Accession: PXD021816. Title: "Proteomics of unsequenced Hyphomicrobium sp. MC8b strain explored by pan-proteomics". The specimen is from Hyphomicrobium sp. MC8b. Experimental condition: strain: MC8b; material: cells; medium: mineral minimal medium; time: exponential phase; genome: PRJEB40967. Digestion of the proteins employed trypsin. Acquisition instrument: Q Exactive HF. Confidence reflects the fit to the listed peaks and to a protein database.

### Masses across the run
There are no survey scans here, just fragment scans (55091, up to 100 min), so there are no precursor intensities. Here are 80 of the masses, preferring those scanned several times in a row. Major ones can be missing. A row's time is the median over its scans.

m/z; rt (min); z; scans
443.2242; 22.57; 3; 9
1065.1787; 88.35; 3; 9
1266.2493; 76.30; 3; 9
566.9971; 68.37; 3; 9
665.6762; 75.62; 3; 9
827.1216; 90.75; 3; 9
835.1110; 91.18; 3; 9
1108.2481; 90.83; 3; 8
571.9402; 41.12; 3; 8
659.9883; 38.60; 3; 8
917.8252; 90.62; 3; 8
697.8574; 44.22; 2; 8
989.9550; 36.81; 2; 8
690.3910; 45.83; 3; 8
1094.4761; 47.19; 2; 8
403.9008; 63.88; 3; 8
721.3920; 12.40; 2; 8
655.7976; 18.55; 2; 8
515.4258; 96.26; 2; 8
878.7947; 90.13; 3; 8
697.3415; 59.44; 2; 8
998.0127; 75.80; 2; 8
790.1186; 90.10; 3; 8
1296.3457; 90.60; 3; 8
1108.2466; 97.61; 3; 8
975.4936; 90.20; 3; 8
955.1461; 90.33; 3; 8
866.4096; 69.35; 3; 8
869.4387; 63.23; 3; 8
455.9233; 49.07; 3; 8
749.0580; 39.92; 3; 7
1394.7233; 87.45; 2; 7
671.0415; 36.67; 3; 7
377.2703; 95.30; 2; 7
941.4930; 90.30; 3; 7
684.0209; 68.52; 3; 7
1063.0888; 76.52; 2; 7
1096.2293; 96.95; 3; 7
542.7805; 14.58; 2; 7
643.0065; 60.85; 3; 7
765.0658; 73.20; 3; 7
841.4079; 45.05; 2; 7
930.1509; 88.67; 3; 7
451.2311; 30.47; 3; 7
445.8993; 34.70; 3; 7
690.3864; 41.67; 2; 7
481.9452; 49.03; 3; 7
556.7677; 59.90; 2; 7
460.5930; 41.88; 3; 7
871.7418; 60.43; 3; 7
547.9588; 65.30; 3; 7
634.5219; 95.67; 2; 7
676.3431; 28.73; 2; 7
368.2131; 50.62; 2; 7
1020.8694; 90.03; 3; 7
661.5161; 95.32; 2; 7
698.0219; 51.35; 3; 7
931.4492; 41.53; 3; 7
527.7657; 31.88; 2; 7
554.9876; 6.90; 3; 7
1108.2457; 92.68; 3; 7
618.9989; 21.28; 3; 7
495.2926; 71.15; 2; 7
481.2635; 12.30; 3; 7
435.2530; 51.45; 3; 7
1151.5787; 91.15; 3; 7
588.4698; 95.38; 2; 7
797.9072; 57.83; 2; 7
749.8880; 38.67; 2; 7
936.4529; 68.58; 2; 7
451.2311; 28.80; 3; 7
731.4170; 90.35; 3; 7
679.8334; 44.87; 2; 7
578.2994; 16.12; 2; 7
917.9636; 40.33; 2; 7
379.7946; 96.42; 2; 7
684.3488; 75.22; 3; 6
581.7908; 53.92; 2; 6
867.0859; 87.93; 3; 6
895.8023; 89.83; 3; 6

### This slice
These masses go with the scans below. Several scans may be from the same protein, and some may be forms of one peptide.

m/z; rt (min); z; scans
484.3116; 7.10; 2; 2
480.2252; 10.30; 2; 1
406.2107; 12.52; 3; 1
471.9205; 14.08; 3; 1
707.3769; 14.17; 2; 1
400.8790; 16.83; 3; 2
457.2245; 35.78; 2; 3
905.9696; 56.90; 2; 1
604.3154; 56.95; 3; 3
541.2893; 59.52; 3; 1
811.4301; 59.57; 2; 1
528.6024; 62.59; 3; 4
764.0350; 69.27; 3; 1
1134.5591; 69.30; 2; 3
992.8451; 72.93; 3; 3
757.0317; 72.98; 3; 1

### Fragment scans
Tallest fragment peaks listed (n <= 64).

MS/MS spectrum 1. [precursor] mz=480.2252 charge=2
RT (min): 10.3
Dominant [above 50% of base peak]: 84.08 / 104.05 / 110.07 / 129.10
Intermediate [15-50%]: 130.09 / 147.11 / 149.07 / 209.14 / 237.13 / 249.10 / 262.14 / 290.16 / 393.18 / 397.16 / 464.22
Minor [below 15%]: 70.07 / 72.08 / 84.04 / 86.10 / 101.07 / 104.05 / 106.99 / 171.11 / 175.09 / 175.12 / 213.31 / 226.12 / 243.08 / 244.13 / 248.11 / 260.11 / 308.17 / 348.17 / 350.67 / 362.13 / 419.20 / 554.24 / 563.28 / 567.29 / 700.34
Potential peptides: {"MQHVAMDK": "very strong"}
Source protein: Aldehyde dehydrogenase (SAMN04488557_0394, A0A1I7MV16, Hyphomicrobium facile)
Assignments: 72.08 is imm V, 84.04 is imm Q-17, 84.08 is imm K-17, 101.07 is imm Q, 104.05 is imm M, 110.07 is imm H, 129.10 is y1-18, 130.09 is y1-17, 147.11 is y1, 171.11 is internal VA, 209.14 is internal HV-28, 237.13 is internal HV, 243.08 is b2-17, 244.13 is y2-18, 260.11 is b2, 262.14 is y2, 308.17 is internal HVA, 350.67 is y6^2, 393.18 is y3, 397.16 is b3, 464.22 is y4, 563.28 is y5, 700.34 is y6

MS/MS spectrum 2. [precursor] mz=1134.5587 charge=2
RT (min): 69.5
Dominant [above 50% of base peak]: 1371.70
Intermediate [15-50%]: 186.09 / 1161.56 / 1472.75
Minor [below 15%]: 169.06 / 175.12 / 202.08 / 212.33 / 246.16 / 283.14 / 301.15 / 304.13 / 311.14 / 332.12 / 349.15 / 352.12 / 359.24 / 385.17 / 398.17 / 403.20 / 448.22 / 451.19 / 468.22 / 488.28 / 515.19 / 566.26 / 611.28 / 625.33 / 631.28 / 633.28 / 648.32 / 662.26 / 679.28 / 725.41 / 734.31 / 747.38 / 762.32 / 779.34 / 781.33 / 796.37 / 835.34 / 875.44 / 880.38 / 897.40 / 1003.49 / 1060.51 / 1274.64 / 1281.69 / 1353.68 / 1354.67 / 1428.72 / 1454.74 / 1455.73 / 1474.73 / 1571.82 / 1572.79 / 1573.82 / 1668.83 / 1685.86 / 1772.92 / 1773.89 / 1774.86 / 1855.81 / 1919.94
Potential peptides: {"GQYFSNVTPITGQQVC(cam)EIAR": "very strong"}
Source protein: Aldehyde dehydrogenase (SAMN04488557_0394, A0A1I7MV16, Hyphomicrobium facile)
Assignments: 169.06 is b2-17, 175.12 is y1, 186.09 is b2, 202.08 is internal SN, 246.16 is y2, 283.14 is internal YF-28, 301.15 is internal SNV, 311.14 is internal YF, 332.12 is b3-17, 349.15 is b3, 359.24 is y3, 398.17 is internal YFS, 448.22 is internal FSNV, 488.28 is y4, 625.33 is internal PITGQQ, 631.28 is y5-17, 648.32 is y5, 679.28 is b6-18, 747.38 is y6, 779.34 is b7-17, 796.37 is b7, 875.44 is y7, 880.38 is b8-17, 897.40 is b8, 1003.49 is y8, 1060.51 is y9, 1161.56 is y10, 1274.64 is y11, 1353.68 is y12-18, 1354.67 is y12-17, 1371.70 is y12, 1454.74 is y13-18, 1455.73 is y13-17, 1472.75 is y13, 1571.82 is y14, 1668.83 is y15-17, 1685.86 is y15

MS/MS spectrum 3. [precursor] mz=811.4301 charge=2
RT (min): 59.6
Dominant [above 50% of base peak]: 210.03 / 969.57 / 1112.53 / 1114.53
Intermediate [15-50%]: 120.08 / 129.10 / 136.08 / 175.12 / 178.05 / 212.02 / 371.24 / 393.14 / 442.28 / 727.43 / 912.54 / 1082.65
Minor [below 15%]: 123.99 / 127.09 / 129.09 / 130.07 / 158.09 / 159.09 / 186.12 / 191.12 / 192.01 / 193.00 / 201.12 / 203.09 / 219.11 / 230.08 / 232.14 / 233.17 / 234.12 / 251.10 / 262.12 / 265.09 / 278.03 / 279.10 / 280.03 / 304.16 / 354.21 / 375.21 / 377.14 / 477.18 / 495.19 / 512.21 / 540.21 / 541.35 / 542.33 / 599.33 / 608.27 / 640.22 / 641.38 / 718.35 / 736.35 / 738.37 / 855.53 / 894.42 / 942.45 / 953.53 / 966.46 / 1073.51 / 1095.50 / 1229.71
Potential peptides: {"YDNFIGGKWVAPVR": "very strong"}
Source protein: Aldehyde dehydrogenase (SAMN04488557_0394, A0A1I7MV16, Hyphomicrobium facile)
Assignments: 120.08 is imm F, 136.08 is imm Y, 158.09 is y1-17, 159.09 is imm W, 175.12 is y1, 186.12 is internal GK, 230.08 is internal DN, 234.12 is internal NF-28, 251.10 is a2, 262.12 is internal NF, 279.10 is b2, 354.21 is y3-17, 371.24 is y3, 375.21 is internal NFI, 377.14 is internal DNF, 393.14 is b3, 442.28 is y4, 512.21 is a4, 540.21 is b4, 541.35 is y5, 727.43 is y6, 855.53 is y7, 912.54 is y8, 969.57 is y9, 1082.65 is y10, 1229.71 is y11

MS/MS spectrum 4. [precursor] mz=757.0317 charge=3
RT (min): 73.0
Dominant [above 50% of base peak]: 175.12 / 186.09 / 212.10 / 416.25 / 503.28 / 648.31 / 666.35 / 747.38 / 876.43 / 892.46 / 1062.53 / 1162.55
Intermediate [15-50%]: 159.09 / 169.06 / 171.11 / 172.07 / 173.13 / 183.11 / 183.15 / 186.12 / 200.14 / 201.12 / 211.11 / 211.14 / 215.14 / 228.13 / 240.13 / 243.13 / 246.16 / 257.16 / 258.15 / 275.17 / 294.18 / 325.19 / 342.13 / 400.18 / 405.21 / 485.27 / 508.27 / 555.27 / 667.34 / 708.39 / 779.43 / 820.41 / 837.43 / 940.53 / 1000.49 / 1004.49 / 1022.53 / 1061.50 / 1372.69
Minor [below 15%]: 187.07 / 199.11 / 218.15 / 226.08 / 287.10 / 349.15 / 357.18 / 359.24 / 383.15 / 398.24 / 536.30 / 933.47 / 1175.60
Relative to scan 2, the neutral mass is about 0.97 Da heavier. Shared peaks include scan 2's b2, b3, y1, y2, y3, y5 and y6. Shifted by that mass: scan 2's y7 to 876.43, y9 to 1061.50, y10 to 1162.55, y12 to 1372.69.
Potential peptides: {"GQYFSNVTPITGQQ(deam)VC(cam)EIAR": "strong"}
Source protein: Aldehyde dehydrogenase (SAMN04488557_0394, A0A1I7MV16, Hyphomicrobium facile)
Assignments: 169.06 is b2-17, 175.12 is y1, 186.09 is b2, 246.16 is y2, 349.15 is b3, 357.18 is internal QQ(deam)V, 359.24 is y3, 648.31 is y5, 747.38 is y6, 876.43 is y7, 1061.50 is y9, 1162.55 is y10, 1372.69 is y12

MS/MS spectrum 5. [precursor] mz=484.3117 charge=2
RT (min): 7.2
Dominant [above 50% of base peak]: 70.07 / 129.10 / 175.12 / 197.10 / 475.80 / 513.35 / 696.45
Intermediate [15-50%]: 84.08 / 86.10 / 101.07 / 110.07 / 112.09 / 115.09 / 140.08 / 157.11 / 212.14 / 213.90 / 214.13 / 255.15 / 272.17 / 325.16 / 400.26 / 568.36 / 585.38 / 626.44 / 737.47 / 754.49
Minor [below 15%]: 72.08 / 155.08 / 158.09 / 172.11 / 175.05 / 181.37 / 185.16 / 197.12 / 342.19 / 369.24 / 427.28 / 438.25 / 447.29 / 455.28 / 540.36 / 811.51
Potential peptides: {"GRQIIKPR": "very strong"}
Source protein: Aldehyde dehydrogenase (SAMN04488557_0394, A0A1I7MV16, Hyphomicrobium facile)
Assignments: 70.07 is imm P, 84.08 is imm K-17, 86.10 is imm L/I, 101.07 is imm Q, 112.09 is imm R-17, 157.11 is y1-18, 158.09 is y1-17, 175.12 is y1, 197.10 is b2-17, 214.13 is b2, 255.15 is y2-17, 272.17 is y2, 325.16 is b3-17, 342.19 is b3, 400.26 is y3, 427.28 is a4, 438.25 is b4-17, 447.29 is y7-17^2, 455.28 is b4, 475.80 is prec-17^2, 513.35 is y4, 540.36 is a5, 568.36 is b5, 626.44 is y5, 696.45 is b6, 737.47 is y6-17, 754.49 is y6

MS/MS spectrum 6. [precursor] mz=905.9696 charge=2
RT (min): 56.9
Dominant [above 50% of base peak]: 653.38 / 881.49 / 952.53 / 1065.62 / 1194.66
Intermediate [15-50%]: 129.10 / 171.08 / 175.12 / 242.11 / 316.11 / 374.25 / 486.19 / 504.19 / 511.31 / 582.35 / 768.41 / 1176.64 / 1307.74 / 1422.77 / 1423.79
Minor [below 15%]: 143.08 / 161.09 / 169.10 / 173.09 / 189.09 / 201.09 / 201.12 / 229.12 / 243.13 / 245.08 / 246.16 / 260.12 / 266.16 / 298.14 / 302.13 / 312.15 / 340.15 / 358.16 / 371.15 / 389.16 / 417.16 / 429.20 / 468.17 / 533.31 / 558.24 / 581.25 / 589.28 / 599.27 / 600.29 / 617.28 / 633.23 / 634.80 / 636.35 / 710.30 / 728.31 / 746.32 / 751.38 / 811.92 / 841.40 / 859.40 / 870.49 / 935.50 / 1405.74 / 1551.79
Potential peptides: {"STAEDIELALDAAHKAR": "very strong"}
Source protein: Aldehyde dehydrogenase (SAMN04488557_0394, A0A1I7MV16, Hyphomicrobium facile)
Assignments: 143.08 is internal AA, 161.09 is a2, 171.08 is b2-18, 173.09 is internal TA, 175.12 is y1, 189.09 is b2, 201.09 is internal AE, 201.12 is internal DI-28, 229.12 is internal DI, 242.11 is b3-18, 243.13 is internal IE, 245.08 is internal ED, 246.16 is y2, 260.12 is b3, 266.16 is internal HK, 302.13 is internal TAE, 316.11 is internal AED, 340.15 is internal EDI-18, 358.16 is internal EDI, 371.15 is b4-18, 374.25 is y3, 389.16 is b4, 417.16 is internal TAED, 429.20 is internal AEDI, 486.19 is b5-18, 504.19 is b5, 511.31 is y4, 533.31 is y10^2, 582.35 is y5, 589.28 is a6, 599.27 is b6-18, 617.28 is b6, 636.35 is y6-17, 653.38 is y6, 728.31 is b7-18, 746.32 is b7, 751.38 is y7-17, 768.41 is y7, 811.92 is y15^2, 841.40 is b8-18, 859.40 is b8, 881.49 is y8, 935.50 is y9-17, 952.53 is y9, 1065.62 is y10, 1176.64 is y11-18, 1194.66 is y11, 1307.74 is y12, 1405.74 is y13-17, 1422.77 is y13

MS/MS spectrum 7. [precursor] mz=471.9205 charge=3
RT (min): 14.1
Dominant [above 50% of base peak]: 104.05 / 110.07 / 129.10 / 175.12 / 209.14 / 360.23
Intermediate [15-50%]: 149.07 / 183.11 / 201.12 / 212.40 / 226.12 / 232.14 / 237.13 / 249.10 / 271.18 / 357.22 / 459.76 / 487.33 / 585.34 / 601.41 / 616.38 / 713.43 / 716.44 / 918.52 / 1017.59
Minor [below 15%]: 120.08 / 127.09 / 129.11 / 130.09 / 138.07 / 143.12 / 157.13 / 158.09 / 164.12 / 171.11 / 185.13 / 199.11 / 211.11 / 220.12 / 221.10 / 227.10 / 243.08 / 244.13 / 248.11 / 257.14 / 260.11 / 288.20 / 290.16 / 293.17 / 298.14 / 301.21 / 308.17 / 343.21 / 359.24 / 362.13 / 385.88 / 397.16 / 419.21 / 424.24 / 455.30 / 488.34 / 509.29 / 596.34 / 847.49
Relative to scan 1, the neutral mass is about 454.30 Da heavier. The peaks in common include that scan's b2 and b3. Shifted by that mass: that scan's y1 to 601.41 (y5 here), y2 to 716.44 (y6 here), y3 to 847.49 (y7 here), y4 to 918.52 (y8 here), y5 to 1017.59 (y9 here).
Potential peptides: {"MQHVAMDKLKGR": "very strong"}
Source protein: Aldehyde dehydrogenase (SAMN04488557_0394, A0A1I7MV16, Hyphomicrobium facile)
Assignments: 104.05 is imm M, 110.07 is imm H, 129.11 is imm R, 143.12 is internal VA-28, 158.09 is y1-17, 171.11 is internal VA, 175.12 is y1, 209.14 is internal HV-28, 232.14 is y2, 237.13 is internal HV, 243.08 is b2-17, 244.13 is internal DK, 260.11 is b2, 301.21 is y5^2, 308.17 is internal HVA, 343.21 is y3-17, 360.23 is y3, 397.16 is b3, 424.24 is y7^2, 459.76 is y8^2, 509.29 is y9^2, 601.41 is y5, 716.44 is y6, 847.49 is y7, 918.52 is y8, 1017.59 is y9

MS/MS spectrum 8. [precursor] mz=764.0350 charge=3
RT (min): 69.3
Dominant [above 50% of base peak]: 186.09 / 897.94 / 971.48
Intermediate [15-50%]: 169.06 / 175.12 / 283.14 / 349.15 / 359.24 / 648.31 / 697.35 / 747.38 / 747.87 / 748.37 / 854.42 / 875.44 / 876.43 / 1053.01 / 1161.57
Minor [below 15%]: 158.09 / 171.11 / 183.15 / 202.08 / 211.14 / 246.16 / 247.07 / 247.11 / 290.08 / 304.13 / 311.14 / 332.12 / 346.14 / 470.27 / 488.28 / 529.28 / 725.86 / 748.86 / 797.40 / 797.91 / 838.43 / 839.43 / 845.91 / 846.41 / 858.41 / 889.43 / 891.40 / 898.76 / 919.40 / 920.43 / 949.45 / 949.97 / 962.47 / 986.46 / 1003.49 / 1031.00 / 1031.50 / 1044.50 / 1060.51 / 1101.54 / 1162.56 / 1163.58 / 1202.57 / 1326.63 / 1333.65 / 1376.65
Potential peptides: unidentified

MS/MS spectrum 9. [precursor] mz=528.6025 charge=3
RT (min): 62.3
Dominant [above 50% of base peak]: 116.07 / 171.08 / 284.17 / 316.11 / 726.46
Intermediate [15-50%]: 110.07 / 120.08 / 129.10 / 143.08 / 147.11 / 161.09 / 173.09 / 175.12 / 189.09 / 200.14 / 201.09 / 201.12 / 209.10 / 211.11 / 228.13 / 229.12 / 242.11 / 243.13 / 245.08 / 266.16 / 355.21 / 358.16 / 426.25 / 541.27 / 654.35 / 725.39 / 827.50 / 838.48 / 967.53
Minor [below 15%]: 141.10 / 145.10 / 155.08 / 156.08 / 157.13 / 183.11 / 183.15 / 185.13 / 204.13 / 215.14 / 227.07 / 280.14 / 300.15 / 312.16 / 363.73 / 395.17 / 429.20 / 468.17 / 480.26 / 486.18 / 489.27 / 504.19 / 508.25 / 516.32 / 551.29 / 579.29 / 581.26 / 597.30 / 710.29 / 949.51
Relative to scan 6, this peptide measures about 227.14 Da lighter. The peaks in common include scan 6's b2 and b5. Shifted by that mass: that scan's y3 to 147.11 (y1 here), y4 to 284.17 (y2 here), y5 to 355.21 (y3 here), y6 to 426.25 (y4 here), y7 to 541.27 (y5 here).
Potential peptides: {"STAEDIELALDAAHK": "very strong"}
Source protein: Aldehyde dehydrogenase (SAMN04488557_0394, A0A1I7MV16, Hyphomicrobium facile)
Assignments: 110.07 is imm H, 129.10 is y1-18, 147.11 is y1, 161.09 is a2, 171.08 is b2-18, 189.09 is b2, 242.11 is b3-18, 266.16 is y2-18, 280.14 is internal AAH, 284.17 is y2, 300.15 is internal ALD, 316.11 is internal AED, 355.21 is y3, 358.16 is internal EDI, 395.17 is internal DAAH, 426.25 is y4, 429.20 is internal AEDI, 486.18 is b5-18, 504.19 is b5, 541.27 is y5, 654.35 is y6, 725.39 is y7, 838.48 is y8, 949.51 is y9-18, 967.53 is y9

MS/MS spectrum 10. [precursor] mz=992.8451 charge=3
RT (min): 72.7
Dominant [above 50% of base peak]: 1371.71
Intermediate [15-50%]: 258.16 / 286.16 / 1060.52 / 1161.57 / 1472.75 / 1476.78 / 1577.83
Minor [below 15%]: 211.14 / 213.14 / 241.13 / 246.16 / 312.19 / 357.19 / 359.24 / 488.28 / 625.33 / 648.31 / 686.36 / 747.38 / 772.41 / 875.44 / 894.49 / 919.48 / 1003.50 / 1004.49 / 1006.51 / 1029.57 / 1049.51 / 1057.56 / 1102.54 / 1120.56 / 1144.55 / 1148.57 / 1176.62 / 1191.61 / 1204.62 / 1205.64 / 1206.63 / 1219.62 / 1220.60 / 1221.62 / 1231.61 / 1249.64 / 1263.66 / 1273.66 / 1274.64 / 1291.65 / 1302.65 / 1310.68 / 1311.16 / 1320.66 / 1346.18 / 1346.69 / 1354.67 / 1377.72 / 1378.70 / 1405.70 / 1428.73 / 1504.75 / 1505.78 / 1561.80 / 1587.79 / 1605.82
Relative to scan 2, the neutral mass is about 708.41 Da heavier. Recurring here: scan 2's y6, y7, y8, y9, y10, y11, y12 and y13. Moved by the same mass: that scan's b2 to 894.49 (b8 here), b3 to 1057.56 (b9 here), b7 to 1504.75 (b13 here), b8 to 1605.82 (b14 here).
Potential peptides: {"WVAPVRGQYFSNVTPITGQQVC(cam)EIAR": "very strong"}
Source protein: Aldehyde dehydrogenase (SAMN04488557_0394, A0A1I7MV16, Hyphomicrobium facile)
Assignments: 211.14 is internal PI, 246.16 is y2, 258.16 is a2, 286.16 is b2, 312.19 is internal TPI, 357.19 is b3, 359.24 is y3, 488.28 is y4, 625.33 is internal PITGQQ, 648.31 is y5, 686.36 is y12^2, 747.38 is y6, 875.44 is y7, 894.49 is b8, 1003.50 is y8, 1029.57 is a9, 1057.56 is b9, 1060.52 is y9, 1144.55 is y10-17, 1161.57 is y10, 1204.62 is b10, 1263.66 is a11, 1273.66 is b11-18, 1274.64 is y11, 1291.65 is b11, 1346.18 is y24^2, 1346.69 is y24^2+i, 1354.67 is y12-17, 1371.71 is y12, 1405.70 is b12, 1472.75 is y13, 1476.78 is a13, 1504.75 is b13, 1577.83 is a14, 1587.79 is b14-18, 1605.82 is b14

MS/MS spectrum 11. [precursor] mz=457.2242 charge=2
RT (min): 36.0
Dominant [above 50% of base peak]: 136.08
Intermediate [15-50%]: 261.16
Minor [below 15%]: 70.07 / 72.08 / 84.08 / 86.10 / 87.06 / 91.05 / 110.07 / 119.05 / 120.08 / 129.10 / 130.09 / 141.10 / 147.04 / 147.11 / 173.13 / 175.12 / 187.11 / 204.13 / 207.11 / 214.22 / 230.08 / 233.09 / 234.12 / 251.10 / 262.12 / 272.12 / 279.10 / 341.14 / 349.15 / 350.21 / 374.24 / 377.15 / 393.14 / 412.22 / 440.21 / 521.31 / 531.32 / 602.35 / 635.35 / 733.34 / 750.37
Relative to scan 3, this peptide measures about 708.41 Da lighter. Recurring here: scan 3's b2 and b3. Moved by the same mass: that scan's y7 to 147.11 (y1 here), y8 to 204.13 (y2 here), y9 to 261.16 (y3 here), y10 to 374.24 (y4 here), y11 to 521.31 (y5 here).
Potential peptides: {"YDNFIGGK": "very strong"}
Source protein: Aldehyde dehydrogenase (SAMN04488557_0394, A0A1I7MV16, Hyphomicrobium facile)
Assignments: 84.08 is imm K-17, 86.10 is imm L/I, 87.06 is imm N, 120.08 is imm F, 129.10 is y1-18, 130.09 is y1-17, 136.08 is imm Y, 147.11 is y1, 187.11 is y2-17, 204.13 is y2, 230.08 is internal DN, 234.12 is internal NF-28, 251.10 is a2, 261.16 is y3, 262.12 is internal NF, 279.10 is b2, 374.24 is y4, 377.15 is internal DNF, 393.14 is b3, 521.31 is y5, 635.35 is y6, 733.34 is y7-17, 750.37 is y7

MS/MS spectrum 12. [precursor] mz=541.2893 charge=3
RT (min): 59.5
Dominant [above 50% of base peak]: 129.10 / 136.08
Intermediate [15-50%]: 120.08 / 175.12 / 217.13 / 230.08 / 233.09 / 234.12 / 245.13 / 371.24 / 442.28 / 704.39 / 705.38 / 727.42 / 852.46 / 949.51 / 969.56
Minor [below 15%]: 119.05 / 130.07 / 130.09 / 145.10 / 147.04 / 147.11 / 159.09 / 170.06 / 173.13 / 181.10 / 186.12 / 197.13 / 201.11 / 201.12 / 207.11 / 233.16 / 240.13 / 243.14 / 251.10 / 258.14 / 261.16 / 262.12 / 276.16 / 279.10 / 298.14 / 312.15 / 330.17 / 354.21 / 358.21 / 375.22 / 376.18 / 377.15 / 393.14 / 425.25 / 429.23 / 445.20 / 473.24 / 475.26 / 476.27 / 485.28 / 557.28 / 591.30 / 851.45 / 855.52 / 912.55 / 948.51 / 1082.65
Same neutral mass as scan 3, in a different charge state and at about the same time. Shared peaks include scan 3's y1, y3, y4, y6, y7, y8, y9 and y10.
Potential peptides: {"YDNFIGGKWVAPVR": "very strong"}
Source protein: Aldehyde dehydrogenase (SAMN04488557_0394, A0A1I7MV16, Hyphomicrobium facile)
Assignments: 120.08 is imm F, 136.08 is imm Y, 159.09 is imm W, 175.12 is y1, 186.12 is y3^2, 197.13 is internal PV, 230.08 is internal DN, 233.16 is internal FI-28, 234.12 is internal NF-28, 243.14 is internal GGK, 251.10 is a2, 261.16 is internal FI, 262.12 is internal NF, 279.10 is b2, 354.21 is y3-17, 371.24 is y3, 377.15 is internal DNF, 393.14 is b3, 425.25 is y4-17, 429.23 is internal GGKW, 442.28 is y4, 485.28 is y9^2, 727.42 is y6, 855.52 is y7, 912.55 is y8, 969.56 is y9, 1082.65 is y10

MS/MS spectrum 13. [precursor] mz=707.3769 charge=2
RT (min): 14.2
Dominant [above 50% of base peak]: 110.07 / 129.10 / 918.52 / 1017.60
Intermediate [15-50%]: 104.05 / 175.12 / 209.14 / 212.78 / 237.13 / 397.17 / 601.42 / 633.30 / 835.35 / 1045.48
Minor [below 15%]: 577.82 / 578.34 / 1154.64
Same neutral mass as scan 7, at another charge and at about the same time. Shared peaks include that scan's b3, y1, y5, y8 and y9.
Potential peptides: {"MQHVAMDKLKGR": "strong"}
Source protein: Aldehyde dehydrogenase (SAMN04488557_0394, A0A1I7MV16, Hyphomicrobium facile)
Assignments: 104.05 is imm M, 110.07 is imm H, 175.12 is y1, 209.14 is internal HV-28, 237.13 is internal HV, 397.17 is b3, 577.82 is y10^2, 601.42 is y5, 918.52 is y8, 1017.60 is y9, 1154.64 is y10

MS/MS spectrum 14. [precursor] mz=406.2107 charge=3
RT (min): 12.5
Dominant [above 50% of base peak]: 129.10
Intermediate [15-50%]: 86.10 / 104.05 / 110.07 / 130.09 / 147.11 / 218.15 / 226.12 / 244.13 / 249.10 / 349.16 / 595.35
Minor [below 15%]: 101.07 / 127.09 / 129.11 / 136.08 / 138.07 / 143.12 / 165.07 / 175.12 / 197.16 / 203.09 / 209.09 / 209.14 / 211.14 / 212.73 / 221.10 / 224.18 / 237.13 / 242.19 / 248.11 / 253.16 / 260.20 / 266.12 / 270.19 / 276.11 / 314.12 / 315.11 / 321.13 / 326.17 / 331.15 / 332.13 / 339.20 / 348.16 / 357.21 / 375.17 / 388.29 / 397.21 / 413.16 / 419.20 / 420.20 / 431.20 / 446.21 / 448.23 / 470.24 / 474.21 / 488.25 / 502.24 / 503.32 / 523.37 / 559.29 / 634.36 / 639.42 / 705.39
Potential peptides: {"M(ox)QHVAMDKLK": "very strong"}
Source protein: Aldehyde dehydrogenase (SAMN04488557_0394, A0A1I7MV16, Hyphomicrobium facile)
Assignments: 86.10 is imm L/I, 101.07 is imm Q, 104.05 is imm M, 110.07 is imm H, 129.10 is y1-18, 130.09 is y1-17, 147.11 is y1, 242.19 is y2-18, 260.20 is y2, 349.16 is b3-64, 357.21 is internal DKL, 388.29 is y3, 413.16 is b3, 448.23 is b4-64, 488.25 is internal MDKL, 503.32 is y4, 634.36 is y5, 705.39 is y6

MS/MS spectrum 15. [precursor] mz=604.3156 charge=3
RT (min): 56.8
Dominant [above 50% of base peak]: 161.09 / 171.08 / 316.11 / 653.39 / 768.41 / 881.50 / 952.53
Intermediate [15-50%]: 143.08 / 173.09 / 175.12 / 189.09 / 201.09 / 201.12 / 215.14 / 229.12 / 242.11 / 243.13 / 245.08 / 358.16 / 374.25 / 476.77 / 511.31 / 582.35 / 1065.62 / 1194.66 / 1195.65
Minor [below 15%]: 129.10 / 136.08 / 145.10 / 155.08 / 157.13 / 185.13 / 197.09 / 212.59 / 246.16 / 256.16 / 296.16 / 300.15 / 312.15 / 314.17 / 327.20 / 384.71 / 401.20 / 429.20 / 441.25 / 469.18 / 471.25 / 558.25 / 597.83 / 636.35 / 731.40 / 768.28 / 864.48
The same neutral mass as scan 6, at another charge and at about the same time. The peaks in common include that scan's y4, y5, y6, y7, y8, y9, y10 and y11.
Potential peptides: {"STAEDIELALDAAHKAR": "very strong"}
Source protein: Aldehyde dehydrogenase (SAMN04488557_0394, A0A1I7MV16, Hyphomicrobium facile)
Assignments: 143.08 is internal AA, 145.10 is internal TA-28, 155.08 is internal TA-18, 157.13 is internal LA-28, 161.09 is a2, 171.08 is b2-18, 173.09 is internal TA, 175.12 is y1, 185.13 is internal LA, 189.09 is b2, 201.09 is internal AE, 201.12 is internal DI-28, 215.14 is internal IE-28, 229.12 is internal DI, 242.11 is b3-18, 243.13 is internal IE, 245.08 is internal ED, 246.16 is y2, 256.16 is y4^2, 296.16 is internal ELA-18, 300.15 is internal ALD, 314.17 is internal ELA, 316.11 is internal AED, 327.20 is y6^2, 358.16 is internal EDI, 374.25 is y3, 384.71 is y7^2, 429.20 is internal AEDI, 441.25 is y8^2, 471.25 is internal DIEL, 476.77 is y9^2, 511.31 is y4, 582.35 is y5, 597.83 is y11^2, 636.35 is y6-17, 653.39 is y6, 768.41 is y7, 864.48 is y8-17, 881.50 is y8, 952.53 is y9, 1065.62 is y10, 1194.66 is y11

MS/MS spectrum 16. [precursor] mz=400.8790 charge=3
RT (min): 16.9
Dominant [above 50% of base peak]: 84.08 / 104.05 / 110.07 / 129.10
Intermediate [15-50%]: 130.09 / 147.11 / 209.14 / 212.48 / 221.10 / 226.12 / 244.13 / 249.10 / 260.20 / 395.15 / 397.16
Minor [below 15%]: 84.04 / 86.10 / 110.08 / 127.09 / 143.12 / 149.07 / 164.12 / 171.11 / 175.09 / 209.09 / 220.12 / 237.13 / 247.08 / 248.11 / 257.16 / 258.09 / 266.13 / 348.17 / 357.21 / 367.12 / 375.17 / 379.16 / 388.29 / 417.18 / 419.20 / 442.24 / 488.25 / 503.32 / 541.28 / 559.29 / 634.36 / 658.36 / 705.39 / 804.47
Compared with scan 14, the neutral mass is about 16.00 Da lighter. Recurring here: scan 14's y1, y2, y3, y4, y5 and y6. Moved by the same mass: scan 14's b3 to 397.16.
Potential peptides: {"MQHVAMDKLK": "very strong"}
Source protein: Aldehyde dehydrogenase (SAMN04488557_0394, A0A1I7MV16, Hyphomicrobium facile)
Assignments: 84.04 is imm Q-17, 84.08 is imm K-17, 86.10 is imm L/I, 104.05 is imm M, 110.07 is imm H, 129.10 is y1-18, 130.09 is y1-17, 147.11 is y1, 260.20 is y2, 357.21 is internal DKL, 375.17 is internal MDK, 379.16 is b3-18, 388.29 is y3, 397.16 is b3, 417.18 is internal VAMD, 488.25 is internal MDKL, 503.32 is y4, 634.36 is y5, 705.39 is y6, 804.47 is y7

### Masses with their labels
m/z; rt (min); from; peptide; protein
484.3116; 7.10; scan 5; GRQIIKPR; Aldehyde dehydrogenase (A0A1I7MV16)
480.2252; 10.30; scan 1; MQHVAMDK; Aldehyde dehydrogenase (A0A1I7MV16)
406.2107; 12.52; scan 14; M(ox)QHVAMDKLK; Aldehyde dehydrogenase (A0A1I7MV16)
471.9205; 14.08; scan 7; MQHVAMDKLKGR; Aldehyde dehydrogenase (A0A1I7MV16)
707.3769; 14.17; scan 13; MQHVAMDKLKGR; Aldehyde dehydrogenase (A0A1I7MV16)
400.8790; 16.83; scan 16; MQHVAMDKLK; Aldehyde dehydrogenase (A0A1I7MV16)
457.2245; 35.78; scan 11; YDNFIGGK; Aldehyde dehydrogenase (A0A1I7MV16)
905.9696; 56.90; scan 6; STAEDIELALDAAHKAR; Aldehyde dehydrogenase (A0A1I7MV16)
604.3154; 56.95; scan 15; STAEDIELALDAAHKAR; Aldehyde dehydrogenase (A0A1I7MV16)
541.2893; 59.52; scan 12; YDNFIGGKWVAPVR; Aldehyde dehydrogenase (A0A1I7MV16)
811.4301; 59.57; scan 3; YDNFIGGKWVAPVR; Aldehyde dehydrogenase (A0A1I7MV16)
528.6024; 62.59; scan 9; STAEDIELALDAAHK; Aldehyde dehydrogenase (A0A1I7MV16)
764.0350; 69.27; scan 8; not assigned; -
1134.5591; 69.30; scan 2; GQYFSNVTPITGQQVC(cam)EIAR; Aldehyde dehydrogenase (A0A1I7MV16)
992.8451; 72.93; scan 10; WVAPVRGQYFSNVTPITGQQVC(cam)EIAR; Aldehyde dehydrogenase (A0A1I7MV16)
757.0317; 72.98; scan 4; GQYFSNVTPITGQQ(deam)VC(cam)EIAR; Aldehyde dehydrogenase (A0A1I7MV16)

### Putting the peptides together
- Scans 1, 2, 3, 4, 5, 6, 7, 9, 10, 11, 12, 13, 14, 15 and 16: 10 peptides of Aldehyde dehydrogenase (SAMN04488557_0394, A0A1I7MV16, Hyphomicrobium facile). These scans cover residues 1-69 of its 506 residues.